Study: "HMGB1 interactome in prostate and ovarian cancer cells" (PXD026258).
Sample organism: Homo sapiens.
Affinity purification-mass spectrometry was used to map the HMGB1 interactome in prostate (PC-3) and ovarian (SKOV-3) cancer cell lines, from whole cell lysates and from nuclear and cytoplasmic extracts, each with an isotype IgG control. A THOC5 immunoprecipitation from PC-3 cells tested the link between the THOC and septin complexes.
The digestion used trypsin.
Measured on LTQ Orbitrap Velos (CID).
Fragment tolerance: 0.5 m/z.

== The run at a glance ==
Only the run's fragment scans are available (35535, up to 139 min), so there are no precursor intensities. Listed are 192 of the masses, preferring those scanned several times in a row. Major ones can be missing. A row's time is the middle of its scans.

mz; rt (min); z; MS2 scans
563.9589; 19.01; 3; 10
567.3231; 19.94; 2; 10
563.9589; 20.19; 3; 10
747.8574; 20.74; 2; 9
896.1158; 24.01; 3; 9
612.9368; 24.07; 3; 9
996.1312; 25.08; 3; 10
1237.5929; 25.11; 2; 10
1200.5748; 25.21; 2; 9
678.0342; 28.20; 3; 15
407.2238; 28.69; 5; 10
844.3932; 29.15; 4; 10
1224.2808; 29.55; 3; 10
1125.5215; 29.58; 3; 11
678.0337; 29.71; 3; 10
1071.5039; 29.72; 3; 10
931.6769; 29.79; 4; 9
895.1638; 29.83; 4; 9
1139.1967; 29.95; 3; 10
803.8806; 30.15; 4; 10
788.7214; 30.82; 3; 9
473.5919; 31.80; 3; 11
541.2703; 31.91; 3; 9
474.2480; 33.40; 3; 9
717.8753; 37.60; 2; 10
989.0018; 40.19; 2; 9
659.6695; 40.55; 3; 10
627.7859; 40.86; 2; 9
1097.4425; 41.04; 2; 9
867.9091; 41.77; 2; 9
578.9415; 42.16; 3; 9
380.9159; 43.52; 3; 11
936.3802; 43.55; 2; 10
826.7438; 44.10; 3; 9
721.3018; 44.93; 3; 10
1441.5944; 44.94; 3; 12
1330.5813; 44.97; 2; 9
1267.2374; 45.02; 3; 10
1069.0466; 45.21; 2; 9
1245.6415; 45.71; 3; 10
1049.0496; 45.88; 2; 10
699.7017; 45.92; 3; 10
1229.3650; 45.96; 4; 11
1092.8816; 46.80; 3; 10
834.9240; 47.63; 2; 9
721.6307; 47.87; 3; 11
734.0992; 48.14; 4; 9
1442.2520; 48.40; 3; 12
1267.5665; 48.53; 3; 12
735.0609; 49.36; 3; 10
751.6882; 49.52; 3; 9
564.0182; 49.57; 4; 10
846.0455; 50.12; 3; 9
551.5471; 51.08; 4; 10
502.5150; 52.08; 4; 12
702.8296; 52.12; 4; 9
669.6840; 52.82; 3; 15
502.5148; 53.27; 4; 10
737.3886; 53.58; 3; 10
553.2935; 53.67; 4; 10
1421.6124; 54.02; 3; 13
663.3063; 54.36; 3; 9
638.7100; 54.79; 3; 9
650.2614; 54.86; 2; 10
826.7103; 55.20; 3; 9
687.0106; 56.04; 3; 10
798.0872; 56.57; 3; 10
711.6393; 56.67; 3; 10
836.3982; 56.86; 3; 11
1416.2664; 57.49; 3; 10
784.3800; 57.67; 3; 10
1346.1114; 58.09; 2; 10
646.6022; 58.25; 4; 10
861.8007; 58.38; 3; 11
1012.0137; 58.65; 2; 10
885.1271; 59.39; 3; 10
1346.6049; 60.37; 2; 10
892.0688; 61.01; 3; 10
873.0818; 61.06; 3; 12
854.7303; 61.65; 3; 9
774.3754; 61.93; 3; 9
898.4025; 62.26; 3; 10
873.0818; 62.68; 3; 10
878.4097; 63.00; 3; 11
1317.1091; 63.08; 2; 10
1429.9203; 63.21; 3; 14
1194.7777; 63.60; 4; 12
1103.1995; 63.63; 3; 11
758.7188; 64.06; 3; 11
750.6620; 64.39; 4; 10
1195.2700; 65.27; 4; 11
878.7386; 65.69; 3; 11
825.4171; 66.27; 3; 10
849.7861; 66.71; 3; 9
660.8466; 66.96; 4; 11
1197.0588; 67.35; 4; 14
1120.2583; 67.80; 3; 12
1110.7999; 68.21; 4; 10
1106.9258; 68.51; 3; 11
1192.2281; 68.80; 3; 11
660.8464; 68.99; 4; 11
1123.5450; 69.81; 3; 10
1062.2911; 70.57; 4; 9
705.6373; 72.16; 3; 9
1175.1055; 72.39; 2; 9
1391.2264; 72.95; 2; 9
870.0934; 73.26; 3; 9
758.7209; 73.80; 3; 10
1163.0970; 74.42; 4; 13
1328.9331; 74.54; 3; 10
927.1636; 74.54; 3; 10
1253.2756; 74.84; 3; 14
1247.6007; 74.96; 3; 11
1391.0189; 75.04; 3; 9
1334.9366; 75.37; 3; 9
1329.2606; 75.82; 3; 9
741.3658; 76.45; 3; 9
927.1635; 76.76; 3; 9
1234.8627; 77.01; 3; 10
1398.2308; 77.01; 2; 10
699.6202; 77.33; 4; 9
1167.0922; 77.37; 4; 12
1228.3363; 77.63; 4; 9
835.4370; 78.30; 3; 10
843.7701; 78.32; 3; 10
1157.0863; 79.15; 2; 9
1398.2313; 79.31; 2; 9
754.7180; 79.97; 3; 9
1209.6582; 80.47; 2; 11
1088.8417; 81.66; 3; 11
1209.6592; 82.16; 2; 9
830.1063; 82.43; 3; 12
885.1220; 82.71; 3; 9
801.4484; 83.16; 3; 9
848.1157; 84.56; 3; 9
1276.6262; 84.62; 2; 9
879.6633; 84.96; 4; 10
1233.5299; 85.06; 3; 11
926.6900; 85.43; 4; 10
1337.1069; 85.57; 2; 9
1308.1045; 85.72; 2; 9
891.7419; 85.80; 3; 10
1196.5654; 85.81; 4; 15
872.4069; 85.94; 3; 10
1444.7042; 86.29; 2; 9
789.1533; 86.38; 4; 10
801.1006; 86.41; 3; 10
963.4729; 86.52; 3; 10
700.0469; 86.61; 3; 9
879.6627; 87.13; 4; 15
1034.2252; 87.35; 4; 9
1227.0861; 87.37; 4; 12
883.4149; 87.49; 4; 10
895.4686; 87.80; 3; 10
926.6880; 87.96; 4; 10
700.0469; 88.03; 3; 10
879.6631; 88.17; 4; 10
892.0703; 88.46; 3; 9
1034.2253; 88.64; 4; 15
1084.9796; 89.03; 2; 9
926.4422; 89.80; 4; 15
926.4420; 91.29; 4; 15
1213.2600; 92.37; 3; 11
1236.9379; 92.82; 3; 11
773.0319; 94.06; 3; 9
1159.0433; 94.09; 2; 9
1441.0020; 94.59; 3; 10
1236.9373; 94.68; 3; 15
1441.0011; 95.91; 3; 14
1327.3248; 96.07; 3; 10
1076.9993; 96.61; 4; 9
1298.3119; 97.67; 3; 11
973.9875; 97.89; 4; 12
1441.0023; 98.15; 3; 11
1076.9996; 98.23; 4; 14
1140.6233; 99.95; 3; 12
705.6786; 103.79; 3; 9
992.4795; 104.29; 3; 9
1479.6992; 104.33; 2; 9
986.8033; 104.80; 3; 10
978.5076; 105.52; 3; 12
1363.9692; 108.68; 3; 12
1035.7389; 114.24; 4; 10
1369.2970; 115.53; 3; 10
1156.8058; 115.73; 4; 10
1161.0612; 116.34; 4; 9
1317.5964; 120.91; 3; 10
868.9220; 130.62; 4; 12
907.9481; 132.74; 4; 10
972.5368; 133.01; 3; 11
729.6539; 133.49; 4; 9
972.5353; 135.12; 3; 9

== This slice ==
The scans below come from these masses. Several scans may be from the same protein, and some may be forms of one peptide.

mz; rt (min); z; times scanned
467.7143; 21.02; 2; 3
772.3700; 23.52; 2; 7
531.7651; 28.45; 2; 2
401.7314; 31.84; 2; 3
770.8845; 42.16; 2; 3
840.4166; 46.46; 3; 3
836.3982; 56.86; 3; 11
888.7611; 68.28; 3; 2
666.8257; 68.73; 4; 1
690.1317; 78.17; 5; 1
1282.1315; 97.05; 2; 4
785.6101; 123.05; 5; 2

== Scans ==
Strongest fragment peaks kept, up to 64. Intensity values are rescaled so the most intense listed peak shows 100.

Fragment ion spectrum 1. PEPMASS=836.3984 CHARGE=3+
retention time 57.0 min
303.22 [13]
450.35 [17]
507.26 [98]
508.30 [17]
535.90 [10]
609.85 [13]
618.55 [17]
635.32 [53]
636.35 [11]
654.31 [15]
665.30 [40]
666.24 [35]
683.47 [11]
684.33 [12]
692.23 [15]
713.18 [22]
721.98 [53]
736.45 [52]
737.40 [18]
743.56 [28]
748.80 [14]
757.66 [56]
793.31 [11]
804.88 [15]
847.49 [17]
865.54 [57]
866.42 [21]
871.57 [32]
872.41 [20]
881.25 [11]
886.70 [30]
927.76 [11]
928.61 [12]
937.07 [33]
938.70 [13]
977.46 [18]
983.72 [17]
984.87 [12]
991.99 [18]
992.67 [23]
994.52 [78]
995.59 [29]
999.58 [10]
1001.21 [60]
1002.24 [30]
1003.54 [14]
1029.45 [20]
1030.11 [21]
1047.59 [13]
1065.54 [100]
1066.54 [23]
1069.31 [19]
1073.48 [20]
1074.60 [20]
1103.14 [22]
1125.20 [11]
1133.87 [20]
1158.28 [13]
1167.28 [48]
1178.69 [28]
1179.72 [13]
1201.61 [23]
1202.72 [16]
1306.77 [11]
Peak annotations:
mz,ion
303.22,y2 +QR
450.35,y3 +F
507.26,y4 +G
635.32,y5 +Q
736.45,y6 +T
865.54,y7 +E
994.52,y8 +E
1065.54,y9 +A
1178.69,y10 +L
1306.77,y11 +Q
654.31,y11++
1069.31,y18++
1133.87,y19++ +E
743.56,b6
871.57,b7 +Q
1073.48,b9 +MA
1201.61,b10 +Q
665.30,b11++ +Q
721.98,b12++ +L
757.66,b13++ +A
886.70,b15++ +EE
937.07,b16++ +T
1001.21,b17++ +Q
1029.45,b18++ +G
1103.14,b19++ +F
1167.28,b20++ +Q
847.49,y7-H2O
977.46,y8-NH3
1047.59,y9-H2O
1158.28,b20-H2O++
713.18,b12-H2O++ or y18+++
508.30,y4 iso1
636.35,y5 iso1
737.40,y6 iso1
866.42,y7 iso1
872.41,b7 iso1
995.59,y8 iso1
1066.54,y9 iso1
1179.72,y10 iso1
1202.72,b10 iso1
Best candidate: LQEDKEQMAQQLAEETQGFQR, probability 99%
Protein: Plectin (PLEC, Q15149)

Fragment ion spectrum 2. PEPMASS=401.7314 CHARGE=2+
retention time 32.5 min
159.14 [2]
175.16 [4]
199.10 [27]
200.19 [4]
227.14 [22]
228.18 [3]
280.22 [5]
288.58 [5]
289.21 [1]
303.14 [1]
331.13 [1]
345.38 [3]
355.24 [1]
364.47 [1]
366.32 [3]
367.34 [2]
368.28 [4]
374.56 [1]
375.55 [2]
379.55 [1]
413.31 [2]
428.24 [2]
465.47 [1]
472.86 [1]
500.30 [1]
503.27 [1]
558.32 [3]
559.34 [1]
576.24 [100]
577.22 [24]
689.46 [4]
Peak annotations:
mz,ion
175.16,y1 +R
576.24,y5
689.46,y6 +L
227.14,b2 +LL
558.32,y5-H2O
199.10,a2
577.22,y5 iso1
Best candidate: LLCQGLR, probability 90%
Protein: NACHT, LRR and PYD domains-containing protein 12 (NLRP12, P59046)

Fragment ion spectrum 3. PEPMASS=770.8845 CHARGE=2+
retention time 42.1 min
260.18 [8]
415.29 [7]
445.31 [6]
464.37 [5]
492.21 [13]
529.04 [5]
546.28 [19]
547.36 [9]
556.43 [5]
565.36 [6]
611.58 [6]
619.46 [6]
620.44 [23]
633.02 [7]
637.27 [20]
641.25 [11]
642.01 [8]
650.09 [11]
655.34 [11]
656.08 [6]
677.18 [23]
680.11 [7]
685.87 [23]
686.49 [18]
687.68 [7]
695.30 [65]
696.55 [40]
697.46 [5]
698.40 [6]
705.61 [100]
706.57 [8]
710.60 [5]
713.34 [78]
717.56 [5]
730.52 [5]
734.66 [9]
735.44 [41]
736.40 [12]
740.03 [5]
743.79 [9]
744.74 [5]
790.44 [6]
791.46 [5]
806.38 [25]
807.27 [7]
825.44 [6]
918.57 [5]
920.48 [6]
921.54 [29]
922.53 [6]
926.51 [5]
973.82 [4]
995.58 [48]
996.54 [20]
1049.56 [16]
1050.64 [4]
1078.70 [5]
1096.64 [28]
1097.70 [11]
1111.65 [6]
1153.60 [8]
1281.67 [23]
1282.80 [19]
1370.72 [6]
Peak annotations:
mz,ion
260.18,y2 +QI
445.31,y4 +GQ
546.28,y5 +T
806.38,y7 +PY
921.54,y8 +D
1049.56,y9 +K
1370.72,y12 +TGY
685.87,y12++
492.21,b5
620.44,b6 +K
735.44,b7 +D
995.58,b9 +PY
1096.64,b10 +T
1153.60,b11 +G
1281.67,b12 +Q
705.61,b13++ +Q
717.56,b7-H2O
1078.70,b10-H2O
696.55,b13-H2O++
464.37,a5
547.36,y5 iso1
736.40,b7 iso1
807.27,y7 iso1
922.53,y8 iso1
996.54,b9 iso1
1050.64,y9 iso1
1097.70,b10 iso1
1282.80,b12 iso1
Best candidate: AVTGYKDPYTGQQI, probability 99%
Protein: Plectin (PLEC, Q15149)

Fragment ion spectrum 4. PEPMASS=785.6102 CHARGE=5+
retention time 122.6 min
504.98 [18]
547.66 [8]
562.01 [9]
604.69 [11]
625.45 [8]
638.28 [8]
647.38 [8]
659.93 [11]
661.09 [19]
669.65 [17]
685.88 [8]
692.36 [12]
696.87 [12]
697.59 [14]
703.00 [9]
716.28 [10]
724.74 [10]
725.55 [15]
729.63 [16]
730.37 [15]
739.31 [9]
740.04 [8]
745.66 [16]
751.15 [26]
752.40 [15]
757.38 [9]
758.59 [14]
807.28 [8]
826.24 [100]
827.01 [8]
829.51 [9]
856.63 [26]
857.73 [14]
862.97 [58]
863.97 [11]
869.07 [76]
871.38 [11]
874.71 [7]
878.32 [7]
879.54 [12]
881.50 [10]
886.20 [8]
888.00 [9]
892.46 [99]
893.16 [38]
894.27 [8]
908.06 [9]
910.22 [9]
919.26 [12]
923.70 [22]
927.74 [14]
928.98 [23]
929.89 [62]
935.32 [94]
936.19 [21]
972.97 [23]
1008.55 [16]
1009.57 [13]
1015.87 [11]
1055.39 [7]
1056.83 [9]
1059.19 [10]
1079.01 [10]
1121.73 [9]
Peak annotations:
mz,ion
856.63,y8
826.24,y22+++
892.46,y24+++ +AQ
935.32,y25+++ +Q
638.28,b5
879.54,b7 +IQ
1008.55,b8 +E
504.98,b8++
1121.73,b9 +L
625.45,b10++ +Q
661.09,b11++ +A
910.22,b15++
857.73,y8 iso1
Best candidate: LHEEEIQELQAQIQEQHVQIDVDVSKPDLTAALR isolated at M+1, probability 60%
Protein: Vimentin (VIM, P08670), if the peptide is right

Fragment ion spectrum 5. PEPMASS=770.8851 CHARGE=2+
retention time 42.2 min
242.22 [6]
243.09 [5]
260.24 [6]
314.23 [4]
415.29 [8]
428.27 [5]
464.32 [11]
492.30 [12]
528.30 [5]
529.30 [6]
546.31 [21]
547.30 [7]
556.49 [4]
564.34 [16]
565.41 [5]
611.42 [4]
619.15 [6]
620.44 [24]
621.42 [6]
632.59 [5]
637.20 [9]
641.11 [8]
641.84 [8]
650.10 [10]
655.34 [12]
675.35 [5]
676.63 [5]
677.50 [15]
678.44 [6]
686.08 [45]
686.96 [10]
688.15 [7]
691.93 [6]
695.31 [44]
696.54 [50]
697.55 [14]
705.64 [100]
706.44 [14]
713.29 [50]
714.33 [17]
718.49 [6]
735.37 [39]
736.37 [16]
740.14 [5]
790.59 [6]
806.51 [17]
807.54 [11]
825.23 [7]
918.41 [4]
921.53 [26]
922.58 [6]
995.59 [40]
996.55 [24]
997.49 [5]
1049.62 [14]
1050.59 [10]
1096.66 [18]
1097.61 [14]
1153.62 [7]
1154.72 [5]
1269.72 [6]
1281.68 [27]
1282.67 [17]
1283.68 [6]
Same precursor as scan 3 and at about the same time. Recurring here: that scan's b12, b13++, y2, y5, y7, y8, y9 and y12++.
Peak annotations:
mz,ion
260.24,y2 +QI
546.31,y5 +TGQ
806.51,y7 +PY
921.53,y8 +D
1049.62,y9 +K
1269.72,y11 +GY
686.08,y12++ +T
492.30,b5
620.44,b6 +K
995.59,b9 +DPY
1096.66,b10 +T
1153.62,b11 +G
1281.68,b12 +Q
705.64,b13++ +Q
242.22,y2-H2O
428.27,y4-NH3
528.30,y5-H2O
529.30,y5-NH3
718.49,b7-NH3
696.54,b13-H2O++
464.32,a5
735.37,b7 or y13++
547.30,y5 iso1
621.42,b6 iso1
807.54,y7 iso1
922.58,y8 iso1
996.55,b9 iso1
1050.59,y9 iso1
1097.61,b10 iso1
1154.72,b11 iso1
1282.67,b12 iso1
Best candidate: AVTGYKDPYTGQQI, probability 99%
Protein: Plectin (PLEC, Q15149)

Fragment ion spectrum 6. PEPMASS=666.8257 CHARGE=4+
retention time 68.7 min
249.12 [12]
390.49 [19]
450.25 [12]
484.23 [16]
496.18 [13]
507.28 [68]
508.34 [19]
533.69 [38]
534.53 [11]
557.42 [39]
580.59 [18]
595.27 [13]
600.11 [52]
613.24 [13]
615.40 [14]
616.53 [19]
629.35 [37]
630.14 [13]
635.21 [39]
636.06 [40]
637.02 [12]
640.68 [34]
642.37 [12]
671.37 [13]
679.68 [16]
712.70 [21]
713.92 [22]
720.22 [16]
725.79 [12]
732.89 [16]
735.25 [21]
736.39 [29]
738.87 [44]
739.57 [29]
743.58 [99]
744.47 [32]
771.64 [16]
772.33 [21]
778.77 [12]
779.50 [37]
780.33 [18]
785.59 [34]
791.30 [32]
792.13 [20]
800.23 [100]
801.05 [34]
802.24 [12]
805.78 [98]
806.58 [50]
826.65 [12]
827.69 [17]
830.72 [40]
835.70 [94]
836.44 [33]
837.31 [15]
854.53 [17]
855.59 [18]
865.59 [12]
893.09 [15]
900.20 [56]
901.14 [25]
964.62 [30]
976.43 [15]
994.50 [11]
Peak annotations:
mz,ion
450.25,y3 +FQR
507.28,y4 +G
635.21,y5 +Q
736.39,y6 +T
865.59,y7 +E
994.50,y8 +E
836.44,y21+++
642.37,b5
615.40,b10++
679.68,b11++ +Q
743.58,b12++ +Q
496.18,b12+++
800.23,b13++ +L
835.70,b14++ +A
557.42,b14+++
900.20,b15++ +E
964.62,b16++ +E
738.87,b19+++ +TQG
976.43,y8-H2O
826.65,b14-H2O++
533.69,b13+++ or y9++
508.34,y4 iso1
Best candidate: RLQEDKEQMAQQLAEETQGFQR isolated at M+1, probability 80%
Protein: Plectin (PLEC, Q15149), if the peptide is right

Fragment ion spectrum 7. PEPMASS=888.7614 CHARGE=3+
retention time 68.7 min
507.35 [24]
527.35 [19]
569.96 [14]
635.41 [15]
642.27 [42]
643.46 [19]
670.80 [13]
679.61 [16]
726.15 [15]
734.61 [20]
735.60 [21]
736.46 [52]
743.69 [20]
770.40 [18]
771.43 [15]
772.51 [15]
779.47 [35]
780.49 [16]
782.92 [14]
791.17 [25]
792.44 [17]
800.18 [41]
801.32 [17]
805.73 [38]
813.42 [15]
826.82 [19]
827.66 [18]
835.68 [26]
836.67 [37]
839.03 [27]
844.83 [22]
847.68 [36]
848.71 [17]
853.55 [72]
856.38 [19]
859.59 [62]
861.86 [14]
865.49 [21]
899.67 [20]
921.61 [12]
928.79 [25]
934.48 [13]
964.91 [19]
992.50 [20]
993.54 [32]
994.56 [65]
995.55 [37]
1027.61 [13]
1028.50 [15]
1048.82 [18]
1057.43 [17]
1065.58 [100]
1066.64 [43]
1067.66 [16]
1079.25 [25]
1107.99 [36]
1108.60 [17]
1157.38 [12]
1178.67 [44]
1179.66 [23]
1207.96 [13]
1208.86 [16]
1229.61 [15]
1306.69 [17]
Peak annotations:
mz,ion
507.35,y4
635.41,y5 +Q
736.46,y6 +T
865.49,y7 +E
994.56,y8 +E
1065.58,y9 +A
1178.67,y10 +L
1306.69,y11 +Q
527.35,b4
642.27,b5 +D
770.40,b6 +K
899.67,b7 +E
1027.61,b8 +Q
1229.61,b10 +MA
1107.99,b19++
643.46,b5 iso1
995.55,y8 iso1
1066.64,y9 iso1
1179.66,y10 iso1
Best candidate: RLQEDKEQMAQ(+0.98)QLAEETQGFQR, probability 45% or RLQEDKEQ(+0.98)MAQQLAEETQGFQR, probability 35% or RLQEDKEQMAQQ(+0.98)LAEETQGFQR, probability 10%
Too few site-determining ions to place the modification firmly.
Protein: Plectin (PLEC, Q15149)

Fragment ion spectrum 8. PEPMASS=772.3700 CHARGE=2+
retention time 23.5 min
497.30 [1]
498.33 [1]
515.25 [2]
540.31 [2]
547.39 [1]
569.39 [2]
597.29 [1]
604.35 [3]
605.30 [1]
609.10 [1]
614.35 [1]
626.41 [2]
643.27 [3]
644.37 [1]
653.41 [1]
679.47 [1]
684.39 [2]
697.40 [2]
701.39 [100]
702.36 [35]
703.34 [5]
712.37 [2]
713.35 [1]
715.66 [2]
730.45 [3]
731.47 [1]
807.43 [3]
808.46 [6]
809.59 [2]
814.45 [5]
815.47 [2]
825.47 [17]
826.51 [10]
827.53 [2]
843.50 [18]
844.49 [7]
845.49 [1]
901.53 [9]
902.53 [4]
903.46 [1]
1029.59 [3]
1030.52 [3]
Peak annotations:
mz,ion
604.35,y5
701.39,y6 +P
814.45,y7 +I
901.53,y8 +S
1029.59,y9 +Q
643.27,b6
730.45,b7 +S
843.50,b8 +I
626.41,b6-NH3
825.47,b8-H2O
605.30,y5 iso1
644.37,b6 iso1
702.36,y6 iso1
731.47,b7 iso1
844.49,b8 iso1
902.53,y8 iso1
1030.52,y9 iso1
Best candidate: LGDTQQSIPGNEER, probability 99%
Protein: E3 ubiquitin-protein ligase TRIM21 (TRIM21, P19474)

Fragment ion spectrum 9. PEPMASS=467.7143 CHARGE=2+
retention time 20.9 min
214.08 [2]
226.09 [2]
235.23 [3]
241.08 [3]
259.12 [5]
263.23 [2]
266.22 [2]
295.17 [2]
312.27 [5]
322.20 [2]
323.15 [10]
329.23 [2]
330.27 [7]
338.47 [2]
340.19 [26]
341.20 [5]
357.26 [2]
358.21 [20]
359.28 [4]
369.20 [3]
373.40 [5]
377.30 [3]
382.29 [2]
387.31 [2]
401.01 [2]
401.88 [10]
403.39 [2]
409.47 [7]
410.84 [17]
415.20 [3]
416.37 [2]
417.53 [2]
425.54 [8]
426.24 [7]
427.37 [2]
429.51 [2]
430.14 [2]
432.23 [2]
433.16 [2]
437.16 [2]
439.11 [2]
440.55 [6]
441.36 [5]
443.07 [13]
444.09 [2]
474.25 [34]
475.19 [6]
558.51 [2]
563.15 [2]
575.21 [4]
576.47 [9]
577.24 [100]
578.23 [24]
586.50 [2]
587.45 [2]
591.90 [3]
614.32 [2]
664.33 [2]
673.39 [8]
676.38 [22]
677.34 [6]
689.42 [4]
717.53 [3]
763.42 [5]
Peak annotations:
mz,ion
377.30,y3 +VCR
474.25,y4 +P
577.24,y5 +C
676.38,y6 +V
763.42,y7 +S
410.84,y8++ +G
259.12,b4
358.21,b5 +V
401.88,y8-H2O++
241.08,b4-H2O
340.19,b5-H2O
475.19,y4 iso1
578.23,y5 iso1
677.34,y6 iso1
Best candidate: GGGSVCPVCR, probability 90%
Protein: E3 ubiquitin-protein ligase TRIM21 (TRIM21, P19474)

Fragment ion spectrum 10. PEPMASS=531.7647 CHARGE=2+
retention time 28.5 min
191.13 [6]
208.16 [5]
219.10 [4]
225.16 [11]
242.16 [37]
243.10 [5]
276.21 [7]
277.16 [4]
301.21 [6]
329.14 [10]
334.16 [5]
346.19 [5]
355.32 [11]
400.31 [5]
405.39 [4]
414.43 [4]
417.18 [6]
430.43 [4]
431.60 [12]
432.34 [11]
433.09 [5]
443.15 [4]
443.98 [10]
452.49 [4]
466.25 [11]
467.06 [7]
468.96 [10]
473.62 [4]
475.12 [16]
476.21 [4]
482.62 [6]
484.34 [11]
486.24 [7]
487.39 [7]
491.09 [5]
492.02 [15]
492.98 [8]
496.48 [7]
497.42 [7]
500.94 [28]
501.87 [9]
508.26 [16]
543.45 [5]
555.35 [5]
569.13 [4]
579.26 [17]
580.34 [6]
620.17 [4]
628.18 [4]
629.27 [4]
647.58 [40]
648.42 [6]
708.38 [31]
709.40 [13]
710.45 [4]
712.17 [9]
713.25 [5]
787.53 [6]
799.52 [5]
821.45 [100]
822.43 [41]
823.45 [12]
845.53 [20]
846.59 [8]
Peak annotations:
mz,ion
276.21,y2 +TR
405.39,y3 +E
508.26,y4 +C
579.26,y5 +A
708.38,y6 +E
821.45,y7 +L
242.16,b2 +LQ
355.32,b3 +L
484.34,b4 +E
555.35,b5 +A
787.53,b7 +CE
225.16,b2-NH3
466.25,b4-H2O or y8-H2O++
580.34,y5 iso1
709.40,y6 iso1
822.43,y7 iso1
Best candidate: LQLEACETR, probability 90%
Protein: Plectin (PLEC, Q15149)

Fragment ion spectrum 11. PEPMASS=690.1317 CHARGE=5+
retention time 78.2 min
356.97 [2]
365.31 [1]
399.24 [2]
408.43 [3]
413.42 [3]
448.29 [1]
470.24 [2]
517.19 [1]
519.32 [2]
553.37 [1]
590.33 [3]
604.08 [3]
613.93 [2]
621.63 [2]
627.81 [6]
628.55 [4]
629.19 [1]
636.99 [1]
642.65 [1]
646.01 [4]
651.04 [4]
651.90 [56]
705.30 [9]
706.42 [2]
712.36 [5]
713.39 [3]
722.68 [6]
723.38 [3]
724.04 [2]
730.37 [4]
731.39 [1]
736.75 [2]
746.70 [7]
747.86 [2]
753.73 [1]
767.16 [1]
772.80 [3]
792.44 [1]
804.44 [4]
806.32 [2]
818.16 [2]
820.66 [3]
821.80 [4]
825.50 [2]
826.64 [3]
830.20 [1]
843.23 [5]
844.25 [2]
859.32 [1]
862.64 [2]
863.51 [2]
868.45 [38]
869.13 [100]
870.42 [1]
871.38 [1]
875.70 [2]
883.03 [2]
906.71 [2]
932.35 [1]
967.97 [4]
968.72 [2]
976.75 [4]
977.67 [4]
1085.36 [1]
Peak annotations:
mz,ion
705.30,y13++
868.45,y23+++
730.37,b7
843.23,b8 +I
731.39,b7 iso1
844.25,b8 iso1
Best candidate: LGDTQQSIPGNEERFDSYPMVLGAQHFHSGK isolated at M+1, probability 30%
Protein: E3 ubiquitin-protein ligase TRIM21 (TRIM21, P19474), if the peptide is right

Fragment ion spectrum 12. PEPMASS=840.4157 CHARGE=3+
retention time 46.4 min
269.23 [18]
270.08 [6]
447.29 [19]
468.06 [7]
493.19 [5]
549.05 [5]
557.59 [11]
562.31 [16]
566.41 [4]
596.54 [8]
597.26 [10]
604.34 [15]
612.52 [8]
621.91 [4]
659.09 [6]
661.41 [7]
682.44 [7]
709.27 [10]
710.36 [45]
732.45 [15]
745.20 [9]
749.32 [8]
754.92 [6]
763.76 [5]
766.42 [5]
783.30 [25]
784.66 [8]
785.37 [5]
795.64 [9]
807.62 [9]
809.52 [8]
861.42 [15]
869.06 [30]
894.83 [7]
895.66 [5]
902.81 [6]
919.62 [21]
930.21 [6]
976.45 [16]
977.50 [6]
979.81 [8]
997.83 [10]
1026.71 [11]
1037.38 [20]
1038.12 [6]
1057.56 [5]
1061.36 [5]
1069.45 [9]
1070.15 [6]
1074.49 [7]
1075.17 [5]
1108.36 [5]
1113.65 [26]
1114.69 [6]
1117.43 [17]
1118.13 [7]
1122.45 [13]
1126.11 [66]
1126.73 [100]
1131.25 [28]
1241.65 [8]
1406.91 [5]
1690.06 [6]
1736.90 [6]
Peak annotations: nothing assigned
Best candidate: unknown

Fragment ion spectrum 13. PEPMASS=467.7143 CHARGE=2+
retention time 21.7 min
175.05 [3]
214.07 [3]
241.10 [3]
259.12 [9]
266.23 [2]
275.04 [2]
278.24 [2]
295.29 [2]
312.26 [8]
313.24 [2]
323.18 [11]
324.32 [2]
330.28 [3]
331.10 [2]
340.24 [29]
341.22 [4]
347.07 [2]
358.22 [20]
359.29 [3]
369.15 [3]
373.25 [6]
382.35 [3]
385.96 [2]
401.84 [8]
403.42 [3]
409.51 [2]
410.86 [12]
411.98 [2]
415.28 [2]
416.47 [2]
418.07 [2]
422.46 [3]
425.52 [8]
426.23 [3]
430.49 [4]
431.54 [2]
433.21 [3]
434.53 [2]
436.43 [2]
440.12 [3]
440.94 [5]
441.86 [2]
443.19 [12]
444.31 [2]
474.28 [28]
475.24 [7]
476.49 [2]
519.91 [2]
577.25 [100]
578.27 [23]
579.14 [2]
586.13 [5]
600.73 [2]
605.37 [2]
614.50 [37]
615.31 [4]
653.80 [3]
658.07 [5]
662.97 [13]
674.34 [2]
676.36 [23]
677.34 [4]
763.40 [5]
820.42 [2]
Same precursor as scan 9. The peaks in common include scan 9's b4, b5, y4, y5, y6, y7 and y8++.
Peak annotations:
mz,ion
175.05,y1 +R
474.28,y4 +PVC
577.25,y5 +C
676.36,y6 +V
763.40,y7 +S
410.86,y8++ +G
259.12,b4
358.22,b5 +V
401.84,y8-H2O++
241.10,b4-H2O
340.24,b5-H2O
443.19,b6-H2O
433.21,a6
444.31,b6-H2O iso1
475.24,y4 iso1
578.27,y5 iso1
677.34,y6 iso1
Best candidate: GGGSVCPVCR, probability 90%
Protein: E3 ubiquitin-protein ligase TRIM21 (TRIM21, P19474)

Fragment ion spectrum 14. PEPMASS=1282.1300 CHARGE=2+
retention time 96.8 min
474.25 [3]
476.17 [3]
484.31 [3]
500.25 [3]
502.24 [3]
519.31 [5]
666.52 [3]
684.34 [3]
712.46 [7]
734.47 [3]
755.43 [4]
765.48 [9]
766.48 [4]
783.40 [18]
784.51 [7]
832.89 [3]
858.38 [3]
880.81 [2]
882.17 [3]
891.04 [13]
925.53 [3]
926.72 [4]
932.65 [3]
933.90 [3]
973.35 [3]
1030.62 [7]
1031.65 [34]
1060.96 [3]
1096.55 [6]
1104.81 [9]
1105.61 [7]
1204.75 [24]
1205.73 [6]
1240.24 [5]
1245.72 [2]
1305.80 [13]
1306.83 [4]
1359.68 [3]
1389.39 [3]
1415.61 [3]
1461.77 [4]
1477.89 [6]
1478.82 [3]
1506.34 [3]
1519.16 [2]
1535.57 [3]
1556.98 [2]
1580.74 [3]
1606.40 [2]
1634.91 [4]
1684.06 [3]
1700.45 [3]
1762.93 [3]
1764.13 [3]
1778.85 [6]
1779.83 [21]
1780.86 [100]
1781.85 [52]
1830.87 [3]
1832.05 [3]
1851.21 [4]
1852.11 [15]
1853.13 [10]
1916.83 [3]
Peak annotations:
mz,ion
519.31,y5
1204.75,y12
1305.80,y13 +T
1477.89,y15 +GD
1580.74,y16 +C
1780.86,y18 +PC
891.04,y18++
1852.11,y19 +A
1031.65,y21++ +PL
1104.81,y22++ +F
712.46,b7
783.40,b8 +A
1359.68,b14
1830.87,b19
1762.93,y18-H2O
484.31,b5-H2O
765.48,b8-H2O
474.25,a5
755.43,a8
784.51,b8 iso1
1205.73,y12 iso1
1306.83,y13 iso1
1478.82,y15 iso1
1764.13,y18-H2O iso1
1781.85,y18 iso1
1832.05,b19 iso1
1853.13,y19 iso1
Best candidate: APSVFPLAPCCGDTPSSTVTLGCLVK, probability 90%

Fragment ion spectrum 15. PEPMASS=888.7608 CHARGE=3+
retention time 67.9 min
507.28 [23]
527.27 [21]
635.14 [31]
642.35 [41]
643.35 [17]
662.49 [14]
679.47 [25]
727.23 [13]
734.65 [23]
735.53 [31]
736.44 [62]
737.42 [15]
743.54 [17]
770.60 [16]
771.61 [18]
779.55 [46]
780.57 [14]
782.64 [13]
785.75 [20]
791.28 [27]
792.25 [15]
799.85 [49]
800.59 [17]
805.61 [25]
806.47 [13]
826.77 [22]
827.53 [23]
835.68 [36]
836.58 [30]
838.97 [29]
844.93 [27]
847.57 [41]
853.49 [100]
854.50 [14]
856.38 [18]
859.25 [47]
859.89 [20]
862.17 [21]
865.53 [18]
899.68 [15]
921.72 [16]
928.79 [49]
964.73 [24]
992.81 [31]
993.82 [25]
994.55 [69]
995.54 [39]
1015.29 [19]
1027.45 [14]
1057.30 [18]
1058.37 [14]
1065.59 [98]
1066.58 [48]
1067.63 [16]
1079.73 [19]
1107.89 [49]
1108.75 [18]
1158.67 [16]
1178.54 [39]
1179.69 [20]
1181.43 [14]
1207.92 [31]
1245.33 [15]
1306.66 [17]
Peak annotations:
mz,ion
507.28,y4
736.44,y6 +TQ
865.53,y7 +E
994.55,y8 +E
1065.59,y9 +A
1178.54,y10 +L
1306.66,y11 +Q
527.27,b4
642.35,b5 +D
770.60,b6 +K
1158.67,b9 +EQM
800.59,b13++
1079.73,b18++
1107.89,b19++ +G
643.35,b5 iso1
737.42,y6 iso1
995.54,y8 iso1
1066.58,y9 iso1
1179.69,y10 iso1
Best candidate: RLQEDKEQMAQ(+0.98)QLAEETQGFQR, probability 35% or RLQEDKEQMAQQLAEETQGFQR isolated at M+1, probability 30% or RLQEDKEQMAQQ(+0.98)LAEETQGFQR, probability 15% or RLQEDKEQ(+0.98)MAQQLAEETQGFQR, probability 5%
Protein: Plectin (PLEC, Q15149)

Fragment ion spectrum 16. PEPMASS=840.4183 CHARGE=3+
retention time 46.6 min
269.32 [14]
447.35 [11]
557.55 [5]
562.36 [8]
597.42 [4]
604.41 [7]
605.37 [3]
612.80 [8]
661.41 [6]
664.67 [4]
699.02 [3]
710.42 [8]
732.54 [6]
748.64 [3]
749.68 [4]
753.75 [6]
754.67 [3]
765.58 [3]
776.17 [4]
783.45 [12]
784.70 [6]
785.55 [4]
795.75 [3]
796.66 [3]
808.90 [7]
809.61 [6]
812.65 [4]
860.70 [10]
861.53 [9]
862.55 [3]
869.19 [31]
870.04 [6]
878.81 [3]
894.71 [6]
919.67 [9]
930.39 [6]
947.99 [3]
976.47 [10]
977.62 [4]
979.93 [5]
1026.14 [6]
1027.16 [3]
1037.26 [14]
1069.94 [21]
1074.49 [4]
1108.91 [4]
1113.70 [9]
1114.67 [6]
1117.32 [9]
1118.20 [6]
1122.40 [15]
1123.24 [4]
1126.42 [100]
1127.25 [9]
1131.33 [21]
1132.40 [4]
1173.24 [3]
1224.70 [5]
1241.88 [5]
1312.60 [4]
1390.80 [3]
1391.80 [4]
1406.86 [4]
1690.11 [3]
Peak annotations:
mz,ion
1126.42,y10
894.71,y17++
732.54,b7
1122.40,b22++
1113.70,b22-H2O++
1127.25,y10 iso1
Best candidate: AIVLFTSDACGLSDAAHIESLQ[+0.9840]EK, probability 25%
Protein: COUP transcription factor 1 (NR2F1, P10589), if the peptide is right

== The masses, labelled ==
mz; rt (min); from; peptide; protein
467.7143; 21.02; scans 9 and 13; GGGSVCPVCR; TRIM21
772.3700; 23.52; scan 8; LGDTQQSIPGNEER; TRIM21
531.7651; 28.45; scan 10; LQLEACETR; PLEC
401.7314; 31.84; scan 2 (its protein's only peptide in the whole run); LLCQGLR; NLRP12 (rests on one peptide)
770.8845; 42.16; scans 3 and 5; AVTGYKDPYTGQQI; PLEC
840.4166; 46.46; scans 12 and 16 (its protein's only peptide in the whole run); AIVLFTSDACGLSDAAHIESLQ[+0.9840]EK (only a guess); NR2F1, if the peptide is right (rests on one peptide)
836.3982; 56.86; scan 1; LQEDKEQMAQQLAEETQGFQR; PLEC
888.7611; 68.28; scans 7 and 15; RLQEDKEQMAQ(+0.98)QLAEETQGFQR (site uncertain); PLEC
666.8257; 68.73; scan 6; RLQEDKEQMAQQLAEETQGFQR isolated at M+1 (uncertain); PLEC, if the peptide is right
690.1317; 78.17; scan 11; LGDTQQSIPGNEERFDSYPMVLGAQHFHSGK isolated at M+1 (only a guess); TRIM21, if the peptide is right
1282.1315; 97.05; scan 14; APSVFPLAPCCGDTPSSTVTLGCLVK; -
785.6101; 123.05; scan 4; LHEEEIQELQAQIQEQHVQIDVDVSKPDLTAALR isolated at M+1 (uncertain); VIM, if the peptide is right

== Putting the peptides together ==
- Scans 1, 3, 5, 7, 10 and 15: 4 peptides of Plectin (PLEC, Q15149). These scans cover residues 1131-1139, 2482-2503 and 2910-2923 of its 4684 residues. Scan 6 may belong here too.
- Scans 8, 9 and 13: 2 peptides of E3 ubiquitin-protein ligase TRIM21 (TRIM21, P19474). These scans cover residues 46-55 and 311-324 of its 475 residues. Scan 11 may belong here too.